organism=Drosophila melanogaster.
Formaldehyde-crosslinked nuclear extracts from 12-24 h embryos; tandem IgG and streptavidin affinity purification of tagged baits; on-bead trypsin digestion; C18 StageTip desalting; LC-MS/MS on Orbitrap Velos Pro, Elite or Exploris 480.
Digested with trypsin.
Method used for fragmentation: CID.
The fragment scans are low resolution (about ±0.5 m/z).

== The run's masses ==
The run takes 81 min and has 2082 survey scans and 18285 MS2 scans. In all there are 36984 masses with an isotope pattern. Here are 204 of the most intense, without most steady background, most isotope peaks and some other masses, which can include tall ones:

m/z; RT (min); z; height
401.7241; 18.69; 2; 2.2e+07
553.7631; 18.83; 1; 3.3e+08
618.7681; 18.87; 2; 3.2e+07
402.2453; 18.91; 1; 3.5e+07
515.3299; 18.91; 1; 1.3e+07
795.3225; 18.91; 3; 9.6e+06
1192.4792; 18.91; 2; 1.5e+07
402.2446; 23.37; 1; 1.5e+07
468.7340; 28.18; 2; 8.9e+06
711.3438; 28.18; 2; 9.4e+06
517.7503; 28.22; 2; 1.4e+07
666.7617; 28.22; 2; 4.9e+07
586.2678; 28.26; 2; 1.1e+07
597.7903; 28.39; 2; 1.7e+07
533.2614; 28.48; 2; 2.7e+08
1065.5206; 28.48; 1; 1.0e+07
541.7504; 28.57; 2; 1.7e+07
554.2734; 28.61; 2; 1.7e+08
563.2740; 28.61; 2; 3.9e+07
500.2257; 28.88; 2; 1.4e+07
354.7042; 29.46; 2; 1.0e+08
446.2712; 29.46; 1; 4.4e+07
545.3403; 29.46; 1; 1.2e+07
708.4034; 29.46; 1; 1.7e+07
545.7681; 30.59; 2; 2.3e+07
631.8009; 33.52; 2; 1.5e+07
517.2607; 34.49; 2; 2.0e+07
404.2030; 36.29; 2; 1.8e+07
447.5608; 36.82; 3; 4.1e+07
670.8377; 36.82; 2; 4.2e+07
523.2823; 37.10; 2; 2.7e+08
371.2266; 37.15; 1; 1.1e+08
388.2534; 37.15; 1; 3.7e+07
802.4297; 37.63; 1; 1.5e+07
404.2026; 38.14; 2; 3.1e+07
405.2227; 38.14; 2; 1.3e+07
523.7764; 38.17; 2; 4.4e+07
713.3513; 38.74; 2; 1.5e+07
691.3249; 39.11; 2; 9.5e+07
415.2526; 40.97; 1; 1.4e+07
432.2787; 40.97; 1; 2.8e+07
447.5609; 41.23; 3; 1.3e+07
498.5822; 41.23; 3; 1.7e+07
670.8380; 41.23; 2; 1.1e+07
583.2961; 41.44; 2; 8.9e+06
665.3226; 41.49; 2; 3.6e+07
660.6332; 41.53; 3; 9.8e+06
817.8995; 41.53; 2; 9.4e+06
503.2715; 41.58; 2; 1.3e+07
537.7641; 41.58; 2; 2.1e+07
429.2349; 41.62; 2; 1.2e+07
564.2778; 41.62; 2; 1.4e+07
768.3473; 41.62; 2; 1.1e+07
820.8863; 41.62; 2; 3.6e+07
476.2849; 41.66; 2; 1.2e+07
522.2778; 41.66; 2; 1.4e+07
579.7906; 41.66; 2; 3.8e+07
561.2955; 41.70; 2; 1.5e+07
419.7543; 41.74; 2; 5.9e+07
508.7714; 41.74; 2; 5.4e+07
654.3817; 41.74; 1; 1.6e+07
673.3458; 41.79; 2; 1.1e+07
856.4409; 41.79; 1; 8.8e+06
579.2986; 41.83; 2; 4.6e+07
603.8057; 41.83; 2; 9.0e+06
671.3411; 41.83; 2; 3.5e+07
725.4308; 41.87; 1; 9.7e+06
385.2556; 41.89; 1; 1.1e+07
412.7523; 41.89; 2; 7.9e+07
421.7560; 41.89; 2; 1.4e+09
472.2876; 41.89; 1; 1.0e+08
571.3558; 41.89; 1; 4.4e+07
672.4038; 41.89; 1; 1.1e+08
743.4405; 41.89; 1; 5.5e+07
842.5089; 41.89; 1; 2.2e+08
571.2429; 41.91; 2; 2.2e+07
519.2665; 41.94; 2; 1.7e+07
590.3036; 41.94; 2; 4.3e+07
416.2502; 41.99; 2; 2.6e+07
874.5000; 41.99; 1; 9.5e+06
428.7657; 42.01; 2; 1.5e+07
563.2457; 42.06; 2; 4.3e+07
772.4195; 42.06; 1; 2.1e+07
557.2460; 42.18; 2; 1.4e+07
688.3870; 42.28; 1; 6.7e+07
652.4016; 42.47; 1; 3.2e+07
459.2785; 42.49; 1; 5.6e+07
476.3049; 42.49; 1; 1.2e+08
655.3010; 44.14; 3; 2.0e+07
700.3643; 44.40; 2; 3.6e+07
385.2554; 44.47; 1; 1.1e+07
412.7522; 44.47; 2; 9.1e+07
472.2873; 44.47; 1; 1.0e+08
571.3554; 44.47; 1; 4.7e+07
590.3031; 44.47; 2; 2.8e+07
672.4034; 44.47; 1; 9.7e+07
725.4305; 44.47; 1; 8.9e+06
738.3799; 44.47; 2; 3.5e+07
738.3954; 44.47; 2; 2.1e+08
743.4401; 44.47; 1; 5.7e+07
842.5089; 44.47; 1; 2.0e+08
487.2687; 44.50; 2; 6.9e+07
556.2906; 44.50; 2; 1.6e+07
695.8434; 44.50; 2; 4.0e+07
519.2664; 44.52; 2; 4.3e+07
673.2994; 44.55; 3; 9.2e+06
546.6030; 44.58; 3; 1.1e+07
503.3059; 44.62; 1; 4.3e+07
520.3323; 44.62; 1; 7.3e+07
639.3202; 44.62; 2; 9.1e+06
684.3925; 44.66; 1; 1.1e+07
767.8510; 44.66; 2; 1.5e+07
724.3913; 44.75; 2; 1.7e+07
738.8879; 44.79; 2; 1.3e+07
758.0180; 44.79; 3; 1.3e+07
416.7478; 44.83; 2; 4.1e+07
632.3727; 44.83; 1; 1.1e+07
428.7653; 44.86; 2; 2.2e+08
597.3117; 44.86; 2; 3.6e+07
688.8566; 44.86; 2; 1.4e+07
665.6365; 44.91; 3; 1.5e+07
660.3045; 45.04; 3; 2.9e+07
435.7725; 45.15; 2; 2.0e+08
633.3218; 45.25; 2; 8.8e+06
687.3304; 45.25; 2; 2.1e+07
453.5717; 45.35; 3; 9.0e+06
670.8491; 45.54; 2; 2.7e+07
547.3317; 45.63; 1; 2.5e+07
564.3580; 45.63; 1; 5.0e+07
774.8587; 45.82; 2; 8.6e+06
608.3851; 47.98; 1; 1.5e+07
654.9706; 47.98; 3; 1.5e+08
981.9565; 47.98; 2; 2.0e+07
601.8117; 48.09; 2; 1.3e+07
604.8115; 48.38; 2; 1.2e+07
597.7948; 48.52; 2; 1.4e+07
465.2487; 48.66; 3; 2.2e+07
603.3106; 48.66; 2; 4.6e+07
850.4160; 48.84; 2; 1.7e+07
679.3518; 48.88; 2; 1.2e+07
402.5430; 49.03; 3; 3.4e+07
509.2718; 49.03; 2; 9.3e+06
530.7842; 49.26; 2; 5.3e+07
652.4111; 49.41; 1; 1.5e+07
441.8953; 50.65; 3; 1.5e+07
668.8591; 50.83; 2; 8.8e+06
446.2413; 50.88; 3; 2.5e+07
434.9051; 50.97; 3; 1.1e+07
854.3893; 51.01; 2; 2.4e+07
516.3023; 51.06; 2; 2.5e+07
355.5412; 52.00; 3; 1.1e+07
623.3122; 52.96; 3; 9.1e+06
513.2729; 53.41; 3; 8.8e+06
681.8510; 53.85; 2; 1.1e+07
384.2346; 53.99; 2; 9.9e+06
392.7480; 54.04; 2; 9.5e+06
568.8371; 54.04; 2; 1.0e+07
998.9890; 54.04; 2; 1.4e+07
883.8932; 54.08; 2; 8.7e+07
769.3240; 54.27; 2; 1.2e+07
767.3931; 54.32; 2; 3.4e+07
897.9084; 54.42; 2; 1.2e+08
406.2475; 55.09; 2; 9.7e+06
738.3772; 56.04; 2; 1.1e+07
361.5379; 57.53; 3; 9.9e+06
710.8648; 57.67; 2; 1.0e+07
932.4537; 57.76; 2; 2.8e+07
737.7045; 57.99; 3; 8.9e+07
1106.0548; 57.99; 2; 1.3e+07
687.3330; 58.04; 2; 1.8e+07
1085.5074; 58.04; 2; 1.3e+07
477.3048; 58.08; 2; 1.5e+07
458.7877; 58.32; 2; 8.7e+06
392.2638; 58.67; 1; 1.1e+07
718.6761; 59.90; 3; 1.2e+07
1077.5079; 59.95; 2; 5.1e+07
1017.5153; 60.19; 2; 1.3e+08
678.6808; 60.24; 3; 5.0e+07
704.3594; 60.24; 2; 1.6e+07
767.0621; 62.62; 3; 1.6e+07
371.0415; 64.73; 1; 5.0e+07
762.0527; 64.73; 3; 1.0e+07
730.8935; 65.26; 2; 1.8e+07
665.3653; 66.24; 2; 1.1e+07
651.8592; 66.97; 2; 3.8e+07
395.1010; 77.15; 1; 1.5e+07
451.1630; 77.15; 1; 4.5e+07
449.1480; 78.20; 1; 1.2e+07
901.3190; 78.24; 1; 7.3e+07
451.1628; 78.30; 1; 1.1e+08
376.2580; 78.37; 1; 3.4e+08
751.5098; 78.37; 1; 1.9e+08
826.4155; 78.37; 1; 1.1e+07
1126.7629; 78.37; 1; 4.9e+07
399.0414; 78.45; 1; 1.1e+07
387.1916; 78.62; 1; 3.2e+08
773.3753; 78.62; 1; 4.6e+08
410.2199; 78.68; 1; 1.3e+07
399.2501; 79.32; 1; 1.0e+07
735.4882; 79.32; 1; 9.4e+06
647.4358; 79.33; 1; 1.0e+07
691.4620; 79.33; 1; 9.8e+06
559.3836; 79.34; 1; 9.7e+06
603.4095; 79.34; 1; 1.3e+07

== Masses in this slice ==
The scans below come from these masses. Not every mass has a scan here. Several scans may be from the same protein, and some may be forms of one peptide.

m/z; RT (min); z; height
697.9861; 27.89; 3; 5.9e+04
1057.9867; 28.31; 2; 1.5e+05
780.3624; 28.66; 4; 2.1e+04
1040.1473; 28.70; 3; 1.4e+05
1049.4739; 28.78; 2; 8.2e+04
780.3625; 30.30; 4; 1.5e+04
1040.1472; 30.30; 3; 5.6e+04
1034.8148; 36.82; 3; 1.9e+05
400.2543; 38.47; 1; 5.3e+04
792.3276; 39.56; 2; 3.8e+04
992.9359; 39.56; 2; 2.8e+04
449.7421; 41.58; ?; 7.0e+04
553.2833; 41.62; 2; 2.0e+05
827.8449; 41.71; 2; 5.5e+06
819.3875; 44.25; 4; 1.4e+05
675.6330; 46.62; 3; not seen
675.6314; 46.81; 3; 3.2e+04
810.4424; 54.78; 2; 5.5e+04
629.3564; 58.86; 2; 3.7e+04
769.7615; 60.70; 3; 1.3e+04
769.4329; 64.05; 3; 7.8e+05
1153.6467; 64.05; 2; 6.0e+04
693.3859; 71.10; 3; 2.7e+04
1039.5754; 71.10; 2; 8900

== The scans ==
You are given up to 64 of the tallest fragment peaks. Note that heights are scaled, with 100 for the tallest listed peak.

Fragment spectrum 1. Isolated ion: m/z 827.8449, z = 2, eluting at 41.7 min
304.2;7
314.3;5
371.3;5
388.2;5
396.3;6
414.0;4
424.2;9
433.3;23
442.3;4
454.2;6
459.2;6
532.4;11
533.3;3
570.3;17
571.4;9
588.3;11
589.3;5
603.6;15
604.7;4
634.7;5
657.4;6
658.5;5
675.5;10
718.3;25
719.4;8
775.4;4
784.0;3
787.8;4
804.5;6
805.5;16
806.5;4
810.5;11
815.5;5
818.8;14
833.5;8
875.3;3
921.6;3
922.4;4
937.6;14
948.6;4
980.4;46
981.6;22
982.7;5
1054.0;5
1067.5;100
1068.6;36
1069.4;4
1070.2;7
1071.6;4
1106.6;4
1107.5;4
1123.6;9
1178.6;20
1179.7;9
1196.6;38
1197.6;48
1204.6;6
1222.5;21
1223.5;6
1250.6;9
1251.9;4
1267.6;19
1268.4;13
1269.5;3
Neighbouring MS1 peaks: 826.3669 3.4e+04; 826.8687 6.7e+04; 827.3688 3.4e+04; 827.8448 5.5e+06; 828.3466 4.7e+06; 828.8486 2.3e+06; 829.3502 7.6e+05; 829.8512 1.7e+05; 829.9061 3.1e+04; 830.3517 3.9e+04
Suggested sequence: SDNAAESFDDAVEER, probability 99%
Assignments:
m/z 304.2: y2
m/z 371.3: b4-NH3
m/z 388.2: b4
m/z 433.3: y3
m/z 442.3: b5-NH3
m/z 459.2: b5
m/z 532.4: y4
m/z 533.3: y4 isotope
m/z 570.3: b6-H2O
m/z 588.3: b6
m/z 589.3: b6 isotope
m/z 603.6: y5
m/z 604.7: y5 isotope
m/z 657.4: b7-H2O
m/z 675.5: b7
m/z 718.3: y6
m/z 719.4: y6 isotope
m/z 804.5: b8-H2O
m/z 805.5: b8-NH3
m/z 806.5: b8-NH3 isotope
m/z 815.5: y7-H2O
m/z 818.8: precursor-H2O 2+
m/z 833.5: y7
m/z 937.6: b9
m/z 980.4: y8
m/z 981.6: y8 isotope
m/z 1067.5: y9
m/z 1068.6: y9 isotope
m/z 1106.6: b11-NH3
m/z 1123.6: b11
m/z 1178.6: y10-H2O
m/z 1179.7: y10-H2O isotope
m/z 1196.6: y10
m/z 1204.6: b12-H2O
m/z 1222.5: b12
m/z 1223.5: b12 isotope
m/z 1250.6: y11-NH3
m/z 1267.6: y11
m/z 1268.4: y11 isotope

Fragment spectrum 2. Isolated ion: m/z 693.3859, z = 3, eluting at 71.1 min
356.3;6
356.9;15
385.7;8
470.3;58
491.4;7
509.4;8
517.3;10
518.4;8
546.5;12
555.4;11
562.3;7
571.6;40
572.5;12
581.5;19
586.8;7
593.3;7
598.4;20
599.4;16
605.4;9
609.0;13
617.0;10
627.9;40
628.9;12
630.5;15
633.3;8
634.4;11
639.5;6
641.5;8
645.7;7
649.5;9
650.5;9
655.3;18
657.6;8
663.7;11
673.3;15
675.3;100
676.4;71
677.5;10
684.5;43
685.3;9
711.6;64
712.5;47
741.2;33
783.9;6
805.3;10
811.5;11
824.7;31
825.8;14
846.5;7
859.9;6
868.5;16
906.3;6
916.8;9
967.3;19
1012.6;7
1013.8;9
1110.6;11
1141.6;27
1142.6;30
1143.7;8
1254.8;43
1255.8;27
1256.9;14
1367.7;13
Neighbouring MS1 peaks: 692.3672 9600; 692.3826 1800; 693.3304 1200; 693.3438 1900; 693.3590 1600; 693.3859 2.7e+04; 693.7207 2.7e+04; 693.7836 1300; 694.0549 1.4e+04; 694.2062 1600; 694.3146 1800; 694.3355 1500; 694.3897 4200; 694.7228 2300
Suggested sequence: LPPPYEEADELIIQPILK, probability 90%
Assignments:
m/z 470.3: y4
m/z 562.3: b10-H2O 2+
m/z 571.6: b10 2+
m/z 581.5: y5-NH3
m/z 598.4: y5
m/z 627.9: b11 2+
m/z 675.3: b12-H2O 2+
m/z 684.5: b12 2+
m/z 711.6: y6
m/z 741.2: b13 2+
m/z 805.3: b14 2+
m/z 824.7: y7
m/z 825.8: y7 isotope
m/z 1012.6: b9
m/z 1141.6: b10
m/z 1254.8: b11
m/z 1255.8: b11 isotope
m/z 1367.7: b12

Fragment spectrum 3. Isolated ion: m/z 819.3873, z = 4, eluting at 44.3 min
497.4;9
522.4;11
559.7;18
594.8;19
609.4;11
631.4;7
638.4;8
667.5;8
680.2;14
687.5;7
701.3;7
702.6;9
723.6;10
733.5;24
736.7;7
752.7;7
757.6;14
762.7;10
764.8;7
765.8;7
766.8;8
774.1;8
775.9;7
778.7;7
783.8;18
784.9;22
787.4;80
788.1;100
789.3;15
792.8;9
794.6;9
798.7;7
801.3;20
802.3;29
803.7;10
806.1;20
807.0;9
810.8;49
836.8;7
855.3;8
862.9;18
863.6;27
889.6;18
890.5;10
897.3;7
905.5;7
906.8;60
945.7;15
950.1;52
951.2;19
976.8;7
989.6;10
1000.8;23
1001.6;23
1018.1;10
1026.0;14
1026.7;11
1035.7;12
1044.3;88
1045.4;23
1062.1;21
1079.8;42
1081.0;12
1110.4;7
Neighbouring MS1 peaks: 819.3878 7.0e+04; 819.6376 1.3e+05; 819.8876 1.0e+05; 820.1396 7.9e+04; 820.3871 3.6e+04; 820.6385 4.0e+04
Suggested sequence: SPQKPAPPADQASTSSASTSGSGSGSSSM[+15.9949]QPPKR, probability 90%
Assignments:
m/z 497.4: y4
m/z 594.8: b12 2+
m/z 609.4: b6
m/z 638.4: b13 2+
m/z 667.5: y21 3+
m/z 733.5: y15 2+
m/z 775.9: b16 2+
m/z 862.9: y18 2+
m/z 905.5: b19 2+
m/z 906.8: y19 2+
m/z 950.1: y20 2+
m/z 989.6: b10
m/z 1000.8: y21 2+
m/z 1044.3: y22 2+
m/z 1079.8: y23 2+

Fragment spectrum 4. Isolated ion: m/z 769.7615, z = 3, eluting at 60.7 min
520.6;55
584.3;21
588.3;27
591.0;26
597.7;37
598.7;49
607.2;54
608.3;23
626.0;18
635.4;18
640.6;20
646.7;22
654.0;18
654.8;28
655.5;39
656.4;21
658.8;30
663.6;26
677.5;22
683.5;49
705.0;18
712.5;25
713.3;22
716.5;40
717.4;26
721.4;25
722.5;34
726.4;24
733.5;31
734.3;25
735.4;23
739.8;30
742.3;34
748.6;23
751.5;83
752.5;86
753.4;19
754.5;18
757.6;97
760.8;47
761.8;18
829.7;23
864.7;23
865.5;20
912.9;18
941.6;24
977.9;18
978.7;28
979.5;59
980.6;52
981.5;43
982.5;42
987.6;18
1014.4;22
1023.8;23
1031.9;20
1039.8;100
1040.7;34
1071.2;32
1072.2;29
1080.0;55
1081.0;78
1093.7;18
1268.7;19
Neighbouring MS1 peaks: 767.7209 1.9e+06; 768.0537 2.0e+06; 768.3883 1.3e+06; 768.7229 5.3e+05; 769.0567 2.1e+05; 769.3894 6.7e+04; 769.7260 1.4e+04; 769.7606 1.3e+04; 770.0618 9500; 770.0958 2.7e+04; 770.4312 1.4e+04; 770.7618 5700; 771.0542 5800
Suggested sequence: NKIIAATIEN[+0.9840]AQPILQIDNAR, probability 60%; alternatively N[+0.9840]KIIAATIENAQPILQIDNAR, probability 25%; alternatively NKIIAATIENAQ[+0.9840]PILQIDNAR, probability 10%
Assignments (first sequence):
m/z 584.3: y10 2+
m/z 588.3: y5
m/z 626.0: b12-H2O 2+
m/z 677.5: y12 2+
m/z 683.5: b13 2+
m/z 712.5: b7
m/z 716.5: y6
m/z 742.3: y13 2+
m/z 1031.9: b19 2+
m/z 1039.8: y9
m/z 1040.7: y9 isotope
m/z 1268.7: b12

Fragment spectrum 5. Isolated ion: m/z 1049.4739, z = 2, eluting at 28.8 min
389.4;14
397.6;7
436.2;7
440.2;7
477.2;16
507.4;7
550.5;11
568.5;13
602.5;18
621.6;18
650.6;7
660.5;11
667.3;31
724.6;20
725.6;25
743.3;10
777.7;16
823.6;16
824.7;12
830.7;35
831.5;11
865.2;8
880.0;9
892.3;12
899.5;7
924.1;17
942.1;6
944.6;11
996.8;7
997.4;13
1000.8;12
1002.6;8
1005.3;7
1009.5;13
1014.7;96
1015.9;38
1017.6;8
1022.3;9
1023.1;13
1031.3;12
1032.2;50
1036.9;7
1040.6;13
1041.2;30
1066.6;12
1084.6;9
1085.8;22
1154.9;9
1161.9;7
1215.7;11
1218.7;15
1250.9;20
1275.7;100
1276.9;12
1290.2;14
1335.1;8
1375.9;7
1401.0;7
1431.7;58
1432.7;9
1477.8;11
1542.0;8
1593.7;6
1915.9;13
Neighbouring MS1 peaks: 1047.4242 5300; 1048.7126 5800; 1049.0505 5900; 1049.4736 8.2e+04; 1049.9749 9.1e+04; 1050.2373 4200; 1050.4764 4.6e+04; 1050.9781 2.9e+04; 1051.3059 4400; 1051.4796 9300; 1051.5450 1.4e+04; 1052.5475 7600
Suggested sequence: [-17.0265]-QGGGGGGGGVGVGGM[+15.9949]PSGGGGGGVGNAK, probability 90%
Assignments:
m/z 389.4: y4
m/z 397.6: b6
m/z 436.2: b7-H2O
m/z 550.5: b9-H2O
m/z 568.5: b9
m/z 602.5: y7
m/z 650.6: b10-NH3
m/z 667.3: b10
m/z 724.6: b11
m/z 823.6: b12
m/z 830.7: y11
m/z 880.0: y23 2+
m/z 996.8: y13-H2O
m/z 1014.7: y13
m/z 1040.6: precursor-H2O 2+
m/z 1066.6: b15-H2O
m/z 1084.6: b15
m/z 1161.9: y14
m/z 1218.7: y15
m/z 1275.7: y16
m/z 1276.9: y16 isotope
m/z 1431.7: y18
m/z 1432.7: y18 isotope
m/z 1593.7: b23-NH3

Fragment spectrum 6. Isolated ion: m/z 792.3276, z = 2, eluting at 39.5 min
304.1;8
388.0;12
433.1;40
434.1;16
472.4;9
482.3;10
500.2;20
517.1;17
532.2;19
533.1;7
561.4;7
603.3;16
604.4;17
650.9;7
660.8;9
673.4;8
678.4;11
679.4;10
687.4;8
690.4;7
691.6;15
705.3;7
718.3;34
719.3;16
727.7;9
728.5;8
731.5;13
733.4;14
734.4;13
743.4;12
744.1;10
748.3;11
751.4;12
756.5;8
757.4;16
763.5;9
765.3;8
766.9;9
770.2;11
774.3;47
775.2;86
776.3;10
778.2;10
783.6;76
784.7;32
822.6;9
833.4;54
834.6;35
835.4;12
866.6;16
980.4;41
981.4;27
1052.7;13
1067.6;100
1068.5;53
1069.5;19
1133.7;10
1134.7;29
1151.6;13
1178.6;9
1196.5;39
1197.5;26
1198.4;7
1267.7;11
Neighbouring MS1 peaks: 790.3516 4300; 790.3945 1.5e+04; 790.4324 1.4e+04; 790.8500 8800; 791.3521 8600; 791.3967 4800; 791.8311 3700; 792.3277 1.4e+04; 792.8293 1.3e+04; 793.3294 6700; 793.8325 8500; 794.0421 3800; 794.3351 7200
Suggested sequence: SDNAESFDDAVEER, probability 99%
Assignments:
m/z 304.1: y2
m/z 388.0: b4
m/z 433.1: y3
m/z 434.1: y3 isotope
m/z 500.2: b5-NH3
m/z 517.1: b5
m/z 532.2: y4
m/z 533.1: y4 isotope
m/z 603.3: y5
m/z 604.4: b6
m/z 691.6: y12 2+
m/z 718.3: y6
m/z 719.3: y6 isotope
m/z 751.4: b7
m/z 783.6: precursor-H2O 2+
m/z 833.4: y7
m/z 980.4: y8
m/z 1067.6: y9
m/z 1068.5: y9 isotope
m/z 1196.5: y10
m/z 1197.5: y10 isotope
m/z 1267.7: y11

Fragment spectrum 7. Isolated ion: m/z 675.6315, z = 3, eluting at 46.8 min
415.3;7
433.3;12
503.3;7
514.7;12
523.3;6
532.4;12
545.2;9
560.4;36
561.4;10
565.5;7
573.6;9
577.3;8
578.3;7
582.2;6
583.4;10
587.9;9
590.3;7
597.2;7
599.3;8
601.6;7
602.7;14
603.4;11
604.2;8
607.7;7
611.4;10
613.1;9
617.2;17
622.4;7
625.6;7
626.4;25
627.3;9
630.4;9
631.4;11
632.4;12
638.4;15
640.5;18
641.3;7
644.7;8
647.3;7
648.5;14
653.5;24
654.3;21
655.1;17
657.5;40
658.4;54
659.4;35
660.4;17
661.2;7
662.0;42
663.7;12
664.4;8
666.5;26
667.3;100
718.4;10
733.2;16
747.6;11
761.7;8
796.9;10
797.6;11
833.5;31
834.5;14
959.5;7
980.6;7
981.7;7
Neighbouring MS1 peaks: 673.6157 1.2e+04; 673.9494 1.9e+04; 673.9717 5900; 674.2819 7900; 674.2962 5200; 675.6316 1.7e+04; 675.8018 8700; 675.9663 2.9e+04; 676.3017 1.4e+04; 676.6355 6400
Compared with scan 1, this peptide measures about 370.20 Da heavier. The peaks in common include that scan's y3, y4, y5, y6, y7 and y8.
Suggested sequence: VDRSDNAAESFDDAVEER, probability 90%
Assignments:
m/z 433.3: y3
m/z 523.3: b10 2+
m/z 532.4: y4
m/z 603.4: y5
m/z 718.4: y6
m/z 747.6: b14 2+
m/z 796.9: b15 2+
m/z 833.5: y7
m/z 834.5: y7 isotope
m/z 980.6: y8

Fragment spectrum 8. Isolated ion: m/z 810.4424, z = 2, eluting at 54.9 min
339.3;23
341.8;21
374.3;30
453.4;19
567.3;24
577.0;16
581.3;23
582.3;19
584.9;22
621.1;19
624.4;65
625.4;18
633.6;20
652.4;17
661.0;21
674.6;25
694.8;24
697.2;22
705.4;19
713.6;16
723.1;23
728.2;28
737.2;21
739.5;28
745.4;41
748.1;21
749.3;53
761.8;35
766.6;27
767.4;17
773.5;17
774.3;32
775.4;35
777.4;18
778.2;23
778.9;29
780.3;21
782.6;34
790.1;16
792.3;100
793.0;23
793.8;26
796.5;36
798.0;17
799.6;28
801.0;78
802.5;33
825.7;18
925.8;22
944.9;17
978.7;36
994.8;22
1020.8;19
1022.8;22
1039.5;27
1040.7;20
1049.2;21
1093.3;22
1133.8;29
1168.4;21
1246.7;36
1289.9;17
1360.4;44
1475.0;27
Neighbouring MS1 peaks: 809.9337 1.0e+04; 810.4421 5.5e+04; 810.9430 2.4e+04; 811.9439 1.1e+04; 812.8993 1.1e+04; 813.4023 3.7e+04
Suggested sequence: [-17.0265]-QQVLENTSLHIINK, probability 99%
Assignments:
m/z 339.3: b3
m/z 374.3: y3
m/z 581.3: b5
m/z 584.9: y10 2+
m/z 624.4: y5
m/z 625.4: y5 isotope
m/z 796.5: b7
m/z 801.0: precursor-H2O 2+
m/z 1039.5: y9
m/z 1040.7: y9 isotope
m/z 1246.7: b11

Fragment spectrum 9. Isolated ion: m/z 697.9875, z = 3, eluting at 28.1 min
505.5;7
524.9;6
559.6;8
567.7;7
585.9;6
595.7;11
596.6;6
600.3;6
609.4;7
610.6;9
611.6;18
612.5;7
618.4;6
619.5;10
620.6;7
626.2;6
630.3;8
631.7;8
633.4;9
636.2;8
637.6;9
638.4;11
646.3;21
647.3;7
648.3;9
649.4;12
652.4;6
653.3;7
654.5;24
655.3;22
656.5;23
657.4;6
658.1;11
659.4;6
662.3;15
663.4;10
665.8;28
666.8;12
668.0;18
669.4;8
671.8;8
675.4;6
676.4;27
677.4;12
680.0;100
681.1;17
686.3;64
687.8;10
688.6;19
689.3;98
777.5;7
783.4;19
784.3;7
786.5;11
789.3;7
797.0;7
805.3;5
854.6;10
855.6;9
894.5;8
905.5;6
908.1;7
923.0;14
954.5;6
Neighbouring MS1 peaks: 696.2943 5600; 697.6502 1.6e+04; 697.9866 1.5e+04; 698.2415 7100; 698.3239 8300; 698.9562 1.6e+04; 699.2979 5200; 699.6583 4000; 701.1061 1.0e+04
Suggested sequence: no confident match

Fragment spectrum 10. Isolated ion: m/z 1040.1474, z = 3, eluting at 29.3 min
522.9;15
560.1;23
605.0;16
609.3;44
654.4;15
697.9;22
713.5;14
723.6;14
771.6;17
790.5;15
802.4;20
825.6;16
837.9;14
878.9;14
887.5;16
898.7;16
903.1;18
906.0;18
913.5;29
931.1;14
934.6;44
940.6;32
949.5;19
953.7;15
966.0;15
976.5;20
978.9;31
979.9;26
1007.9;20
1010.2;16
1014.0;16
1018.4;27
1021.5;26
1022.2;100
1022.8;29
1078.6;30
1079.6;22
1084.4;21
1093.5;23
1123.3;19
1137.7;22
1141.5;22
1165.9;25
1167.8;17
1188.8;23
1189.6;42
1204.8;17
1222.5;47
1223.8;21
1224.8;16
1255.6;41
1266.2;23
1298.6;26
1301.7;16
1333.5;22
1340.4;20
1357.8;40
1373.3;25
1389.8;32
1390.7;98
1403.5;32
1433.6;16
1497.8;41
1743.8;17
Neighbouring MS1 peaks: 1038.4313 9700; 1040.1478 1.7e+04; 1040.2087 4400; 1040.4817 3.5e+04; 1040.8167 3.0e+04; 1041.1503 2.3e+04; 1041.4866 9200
Suggested sequence: SPQKPAPPADQASTSSASTSGSGSGSSSM[+15.9949]QPPK, probability 90%
Assignments:
m/z 609.3: b6
m/z 790.5: y7
m/z 934.6: y9
m/z 966.0: y21 2+
m/z 978.9: y31 3+
m/z 1021.5: y10 or b22 2+
m/z 1078.6: y11
m/z 1079.6: y11 isotope
m/z 1123.3: y24 2+
m/z 1188.8: b12
m/z 1222.5: y13
m/z 1255.6: y27 2+
m/z 1389.8: b30 2+
m/z 1403.5: y30 2+
m/z 1497.8: y16

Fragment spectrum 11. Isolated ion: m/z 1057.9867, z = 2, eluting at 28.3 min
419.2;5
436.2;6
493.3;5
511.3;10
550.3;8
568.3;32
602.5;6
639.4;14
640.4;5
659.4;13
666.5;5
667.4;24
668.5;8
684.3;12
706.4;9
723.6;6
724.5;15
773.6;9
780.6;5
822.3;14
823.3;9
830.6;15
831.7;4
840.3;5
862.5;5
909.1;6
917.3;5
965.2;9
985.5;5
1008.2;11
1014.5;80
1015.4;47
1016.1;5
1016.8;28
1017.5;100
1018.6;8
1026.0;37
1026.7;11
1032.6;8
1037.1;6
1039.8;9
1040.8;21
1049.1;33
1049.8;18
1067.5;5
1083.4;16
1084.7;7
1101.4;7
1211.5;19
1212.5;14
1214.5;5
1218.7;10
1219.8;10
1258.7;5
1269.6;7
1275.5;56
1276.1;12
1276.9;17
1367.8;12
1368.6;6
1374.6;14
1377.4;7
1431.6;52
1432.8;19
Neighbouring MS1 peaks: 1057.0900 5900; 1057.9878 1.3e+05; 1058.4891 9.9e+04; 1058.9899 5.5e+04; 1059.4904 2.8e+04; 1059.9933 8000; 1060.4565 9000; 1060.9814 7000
Relative to scan 5, this peptide measures about 17.03 Da heavier. Recurring here: that scan's y7, y13, y15, y16 and y18. Moved by the same mass: scan 5's b10 to 684.3, b12 to 840.3, b15 to 1101.4.
Suggested sequence: QGGGGGGGGVGVGGM[+15.9949]PSGGGGGGVGNAK, probability 90%
Assignments:
m/z 511.3: b8-NH3
m/z 568.3: b9-NH3
m/z 602.5: y7
m/z 659.4: y8
m/z 667.4: b10-NH3
m/z 668.5: b10-NH3 isotope
m/z 684.3: b10
m/z 773.6: y10
m/z 822.3: b12-H2O
m/z 840.3: b12
m/z 917.3: y12
m/z 1014.5: y13
m/z 1015.4: y13 isotope
m/z 1049.1: precursor-H2O 2+
m/z 1083.4: b15-H2O
m/z 1101.4: b15
m/z 1218.7: y15
m/z 1258.7: y16-NH3
m/z 1275.5: y16
m/z 1374.6: y17
m/z 1431.6: y18
m/z 1432.8: y18 isotope

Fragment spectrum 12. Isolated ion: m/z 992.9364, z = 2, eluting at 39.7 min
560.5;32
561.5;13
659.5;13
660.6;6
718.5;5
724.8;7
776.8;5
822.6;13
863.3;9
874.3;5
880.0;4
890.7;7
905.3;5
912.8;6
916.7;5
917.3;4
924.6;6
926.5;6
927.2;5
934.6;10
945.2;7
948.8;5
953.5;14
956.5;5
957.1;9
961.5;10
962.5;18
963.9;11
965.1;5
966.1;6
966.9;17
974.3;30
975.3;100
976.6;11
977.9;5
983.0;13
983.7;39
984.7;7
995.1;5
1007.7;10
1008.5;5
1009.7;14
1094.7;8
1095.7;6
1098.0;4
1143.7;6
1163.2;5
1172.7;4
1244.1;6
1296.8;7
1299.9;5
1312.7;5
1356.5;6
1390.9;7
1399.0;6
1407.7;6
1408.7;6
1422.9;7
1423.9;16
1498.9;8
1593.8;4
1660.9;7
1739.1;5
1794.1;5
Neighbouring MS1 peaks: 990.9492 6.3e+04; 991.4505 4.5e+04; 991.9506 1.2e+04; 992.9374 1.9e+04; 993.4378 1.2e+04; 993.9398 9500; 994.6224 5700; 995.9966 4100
Suggested sequence: not identified

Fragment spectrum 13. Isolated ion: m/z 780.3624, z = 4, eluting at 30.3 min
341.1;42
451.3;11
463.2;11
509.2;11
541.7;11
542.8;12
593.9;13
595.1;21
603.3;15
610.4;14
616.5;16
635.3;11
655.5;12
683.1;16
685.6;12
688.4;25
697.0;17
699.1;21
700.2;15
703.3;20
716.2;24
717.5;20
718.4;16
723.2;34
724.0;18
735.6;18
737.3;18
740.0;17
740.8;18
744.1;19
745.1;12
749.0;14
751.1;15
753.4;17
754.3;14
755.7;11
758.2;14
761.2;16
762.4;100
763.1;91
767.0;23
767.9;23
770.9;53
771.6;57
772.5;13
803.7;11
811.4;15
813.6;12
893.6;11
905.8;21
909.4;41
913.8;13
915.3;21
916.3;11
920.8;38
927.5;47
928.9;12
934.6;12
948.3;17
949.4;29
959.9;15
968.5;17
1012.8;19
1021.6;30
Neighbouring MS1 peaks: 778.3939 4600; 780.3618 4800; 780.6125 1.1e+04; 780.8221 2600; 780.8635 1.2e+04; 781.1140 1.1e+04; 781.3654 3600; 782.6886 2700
Suggested sequence: SPQKPAPPADQASTSSASTSGSGSGSSSM[+15.9949]QPPK, probability 90%
Assignments:
m/z 341.1: y3
m/z 595.1: b12 2+
m/z 688.4: b7-H2O
m/z 703.3: y6
m/z 811.4: b17 2+
m/z 934.6: y9

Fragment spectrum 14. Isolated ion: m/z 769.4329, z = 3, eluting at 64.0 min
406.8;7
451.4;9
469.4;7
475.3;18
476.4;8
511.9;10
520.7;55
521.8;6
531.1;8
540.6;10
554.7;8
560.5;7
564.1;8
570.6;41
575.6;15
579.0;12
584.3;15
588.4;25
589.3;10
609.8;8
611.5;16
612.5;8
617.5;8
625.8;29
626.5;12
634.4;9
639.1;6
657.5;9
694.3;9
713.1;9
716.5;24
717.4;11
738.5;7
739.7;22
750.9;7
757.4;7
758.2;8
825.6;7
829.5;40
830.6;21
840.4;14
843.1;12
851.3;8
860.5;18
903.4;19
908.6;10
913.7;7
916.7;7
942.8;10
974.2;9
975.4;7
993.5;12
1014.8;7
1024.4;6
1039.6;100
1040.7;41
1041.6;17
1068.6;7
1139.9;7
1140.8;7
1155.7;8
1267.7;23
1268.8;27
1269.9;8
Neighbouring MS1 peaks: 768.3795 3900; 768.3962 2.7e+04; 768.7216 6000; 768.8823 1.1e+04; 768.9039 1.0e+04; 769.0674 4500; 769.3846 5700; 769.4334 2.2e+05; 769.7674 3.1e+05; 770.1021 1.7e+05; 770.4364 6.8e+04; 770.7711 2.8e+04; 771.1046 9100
Suggested sequence: NKIIAATIENAQPILQIDNAR, probability 99%
Assignments:
m/z 451.4: b4-H2O
m/z 469.4: b4
m/z 475.3: y4
m/z 520.7: y9 2+
m/z 540.6: b5
m/z 570.6: b11 2+
m/z 575.6: y10-H2O 2+
m/z 584.3: y10 2+
m/z 588.4: y5
m/z 589.3: y5 isotope
m/z 611.5: b6
m/z 612.5: b6 isotope
m/z 634.4: b12 2+
m/z 716.5: y6
m/z 717.4: y6 isotope
m/z 739.7: b14 2+
m/z 825.6: b8
m/z 829.5: y7
m/z 830.6: y7 isotope
m/z 916.7: b17 2+
m/z 974.2: b18 2+
m/z 1039.6: y9
m/z 1040.7: y9 isotope
m/z 1068.6: b10
m/z 1139.9: b11
m/z 1267.7: b12

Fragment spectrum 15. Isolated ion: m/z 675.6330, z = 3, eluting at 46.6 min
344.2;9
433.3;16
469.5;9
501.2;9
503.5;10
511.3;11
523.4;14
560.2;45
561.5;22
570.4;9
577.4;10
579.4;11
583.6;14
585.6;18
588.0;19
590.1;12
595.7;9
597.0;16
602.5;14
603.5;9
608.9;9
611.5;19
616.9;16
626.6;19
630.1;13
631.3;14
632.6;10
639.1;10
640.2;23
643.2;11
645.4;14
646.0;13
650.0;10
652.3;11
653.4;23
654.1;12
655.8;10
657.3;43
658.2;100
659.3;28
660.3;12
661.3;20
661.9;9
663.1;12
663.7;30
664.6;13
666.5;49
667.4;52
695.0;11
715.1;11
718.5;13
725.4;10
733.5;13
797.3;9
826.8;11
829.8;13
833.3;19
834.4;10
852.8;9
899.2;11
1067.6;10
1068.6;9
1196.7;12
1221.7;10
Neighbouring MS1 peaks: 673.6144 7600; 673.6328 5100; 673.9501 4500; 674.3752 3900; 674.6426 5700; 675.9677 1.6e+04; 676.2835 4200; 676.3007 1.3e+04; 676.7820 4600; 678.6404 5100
The same precursor as scan 7 and at about the same time. The peaks in common include that scan's b10 2+, y3 and y7.
Suggested sequence: VDRSDNAAESFDDAVEER, probability 90%
Assignments:
m/z 344.2: b6 2+
m/z 433.3: y3
m/z 523.4: b10 2+
m/z 597.0: b11 2+
m/z 833.3: y7
m/z 834.4: y7 isotope
m/z 1067.6: y9

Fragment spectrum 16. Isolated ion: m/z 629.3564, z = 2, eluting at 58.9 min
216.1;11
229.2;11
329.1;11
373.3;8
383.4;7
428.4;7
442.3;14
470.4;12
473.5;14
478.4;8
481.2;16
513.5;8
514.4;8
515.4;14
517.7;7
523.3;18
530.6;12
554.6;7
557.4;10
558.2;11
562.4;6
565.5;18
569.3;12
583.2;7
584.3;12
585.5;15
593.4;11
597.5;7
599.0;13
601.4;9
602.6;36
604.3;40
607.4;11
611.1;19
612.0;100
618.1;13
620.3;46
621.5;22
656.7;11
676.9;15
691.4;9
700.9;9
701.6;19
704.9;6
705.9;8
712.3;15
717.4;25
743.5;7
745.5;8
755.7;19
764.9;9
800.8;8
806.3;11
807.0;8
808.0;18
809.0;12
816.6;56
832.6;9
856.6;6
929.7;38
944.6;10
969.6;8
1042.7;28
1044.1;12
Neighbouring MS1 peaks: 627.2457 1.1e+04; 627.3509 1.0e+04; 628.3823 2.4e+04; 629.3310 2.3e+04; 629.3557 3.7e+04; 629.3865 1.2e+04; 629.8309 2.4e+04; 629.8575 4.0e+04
Suggested sequence: SQILDVSILNR, probability 90%
Assignments:
m/z 216.1: b2
m/z 329.1: b3
m/z 442.3: b4
m/z 515.4: y4
m/z 557.4: b5
m/z 585.5: y5-NH3
m/z 602.6: y5
m/z 620.3: precursor-H2O 2+
m/z 656.7: b6
m/z 701.6: y6
m/z 743.5: b7
m/z 816.6: y7
m/z 856.6: b8
m/z 929.7: y8
m/z 969.6: b9
m/z 1042.7: y9

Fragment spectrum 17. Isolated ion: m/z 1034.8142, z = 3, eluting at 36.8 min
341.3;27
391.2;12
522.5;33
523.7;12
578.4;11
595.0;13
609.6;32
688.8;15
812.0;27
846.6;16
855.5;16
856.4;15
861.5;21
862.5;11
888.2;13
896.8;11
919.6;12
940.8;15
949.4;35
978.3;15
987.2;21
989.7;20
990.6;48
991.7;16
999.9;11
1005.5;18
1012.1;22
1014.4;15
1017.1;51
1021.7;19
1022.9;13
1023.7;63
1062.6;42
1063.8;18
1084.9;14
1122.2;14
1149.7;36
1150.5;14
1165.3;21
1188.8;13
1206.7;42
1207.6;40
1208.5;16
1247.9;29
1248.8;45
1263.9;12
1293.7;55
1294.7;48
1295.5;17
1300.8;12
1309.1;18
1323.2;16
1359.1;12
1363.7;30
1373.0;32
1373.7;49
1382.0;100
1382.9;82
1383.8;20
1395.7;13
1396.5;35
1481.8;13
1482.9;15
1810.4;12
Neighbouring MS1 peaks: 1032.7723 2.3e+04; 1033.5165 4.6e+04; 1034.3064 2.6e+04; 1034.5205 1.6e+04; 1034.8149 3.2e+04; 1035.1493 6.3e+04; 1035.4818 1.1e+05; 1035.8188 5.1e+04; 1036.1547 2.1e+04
Against scan 10, this peptide measures about 16.00 Da lighter. Shared peaks include that scan's b6 and b12. Moved by the same mass, divided by the ion's charge: that scan's b30 2+ to 1382.0, y11 to 1062.6, y13 to 1206.7, y16 to 1481.8, y27 2+ to 1247.9.
Suggested sequence: SPQKPAPPADQASTSSASTSGSGSGSSSMQPPK, probability 99%
Assignments:
m/z 341.3: y3
m/z 595.0: b12 2+
m/z 609.6: b6
m/z 861.5: y8
m/z 862.5: y8 isotope
m/z 896.8: b19-H2O 2+
m/z 949.4: b20 2+
m/z 989.7: b10
m/z 1005.5: y10
m/z 1012.1: b22-H2O 2+
m/z 1062.6: y11
m/z 1063.8: y11 isotope
m/z 1149.7: y12
m/z 1165.3: b26 2+
m/z 1188.8: b12
m/z 1206.7: y13
m/z 1207.6: y13 isotope
m/z 1247.9: y27 2+
m/z 1293.7: y14
m/z 1294.7: y14 isotope
m/z 1382.0: b30 2+
m/z 1395.7: y30 2+
m/z 1481.8: y16

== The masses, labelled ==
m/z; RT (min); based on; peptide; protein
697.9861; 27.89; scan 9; unassigned; -
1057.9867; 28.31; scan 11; QGGGGGGGGVGVGGM[+15.9949]PSGGGGGGVGNAK; dco
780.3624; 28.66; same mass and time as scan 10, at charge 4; SPQKPAPPADQASTSSASTSGSGSGSSSM[+15.9949]QPPK; Su(z)12
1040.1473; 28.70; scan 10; SPQKPAPPADQASTSSASTSGSGSGSSSM[+15.9949]QPPK; Su(z)12
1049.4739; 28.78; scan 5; [-17.0265]-QGGGGGGGGVGVGGM[+15.9949]PSGGGGGGVGNAK; dco
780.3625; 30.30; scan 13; SPQKPAPPADQASTSSASTSGSGSGSSSM[+15.9949]QPPK; Su(z)12
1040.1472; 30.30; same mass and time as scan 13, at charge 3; SPQKPAPPADQASTSSASTSGSGSGSSSM[+15.9949]QPPK; Su(z)12
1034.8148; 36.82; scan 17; SPQKPAPPADQASTSSASTSGSGSGSSSMQPPK; Su(z)12
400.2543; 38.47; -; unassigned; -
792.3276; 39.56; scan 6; SDNAESFDDAVEER; a variant or close relative of Caf1-55
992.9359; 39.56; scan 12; unassigned; -
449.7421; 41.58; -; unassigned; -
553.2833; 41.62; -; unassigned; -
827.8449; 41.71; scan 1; SDNAAESFDDAVEER; Caf1-55
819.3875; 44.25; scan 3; SPQKPAPPADQASTSSASTSGSGSGSSSM[+15.9949]QPPKR; Su(z)12
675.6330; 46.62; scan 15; VDRSDNAAESFDDAVEER; Caf1-55
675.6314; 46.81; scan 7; VDRSDNAAESFDDAVEER; Caf1-55
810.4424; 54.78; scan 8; [-17.0265]-QQVLENTSLHIINK; Nipped-B
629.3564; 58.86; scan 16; SQILDVSILNR; Nipped-B
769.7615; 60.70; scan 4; NKIIAATIEN[+0.9840]AQPILQIDNAR (site uncertain); -
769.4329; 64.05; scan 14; NKIIAATIENAQPILQIDNAR; -
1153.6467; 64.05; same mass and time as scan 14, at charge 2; NKIIAATIENAQPILQIDNAR; -
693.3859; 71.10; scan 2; LPPPYEEADELIIQPILK; kis
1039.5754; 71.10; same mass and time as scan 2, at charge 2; LPPPYEEADELIIQPILK; kis

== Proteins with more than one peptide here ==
- Scans 1, 6, 7 and 15: 3 peptides of Chromatin assembly factor 1 p55 subunit (Caf1-55, Q24572) or of its close relatives.
- Scans 3, 10, 13 and 17: 2 peptides of Polycomb protein Su(z)12 (Su(z)12, Q9NJG9). These scans cover residues 687-720 of its 900 residues.
- Scans 8 and 16: 2 peptides of Nipped-B protein (Nipped-B, Q7PLI2). These scans cover residues 313-337 of its 2077 residues.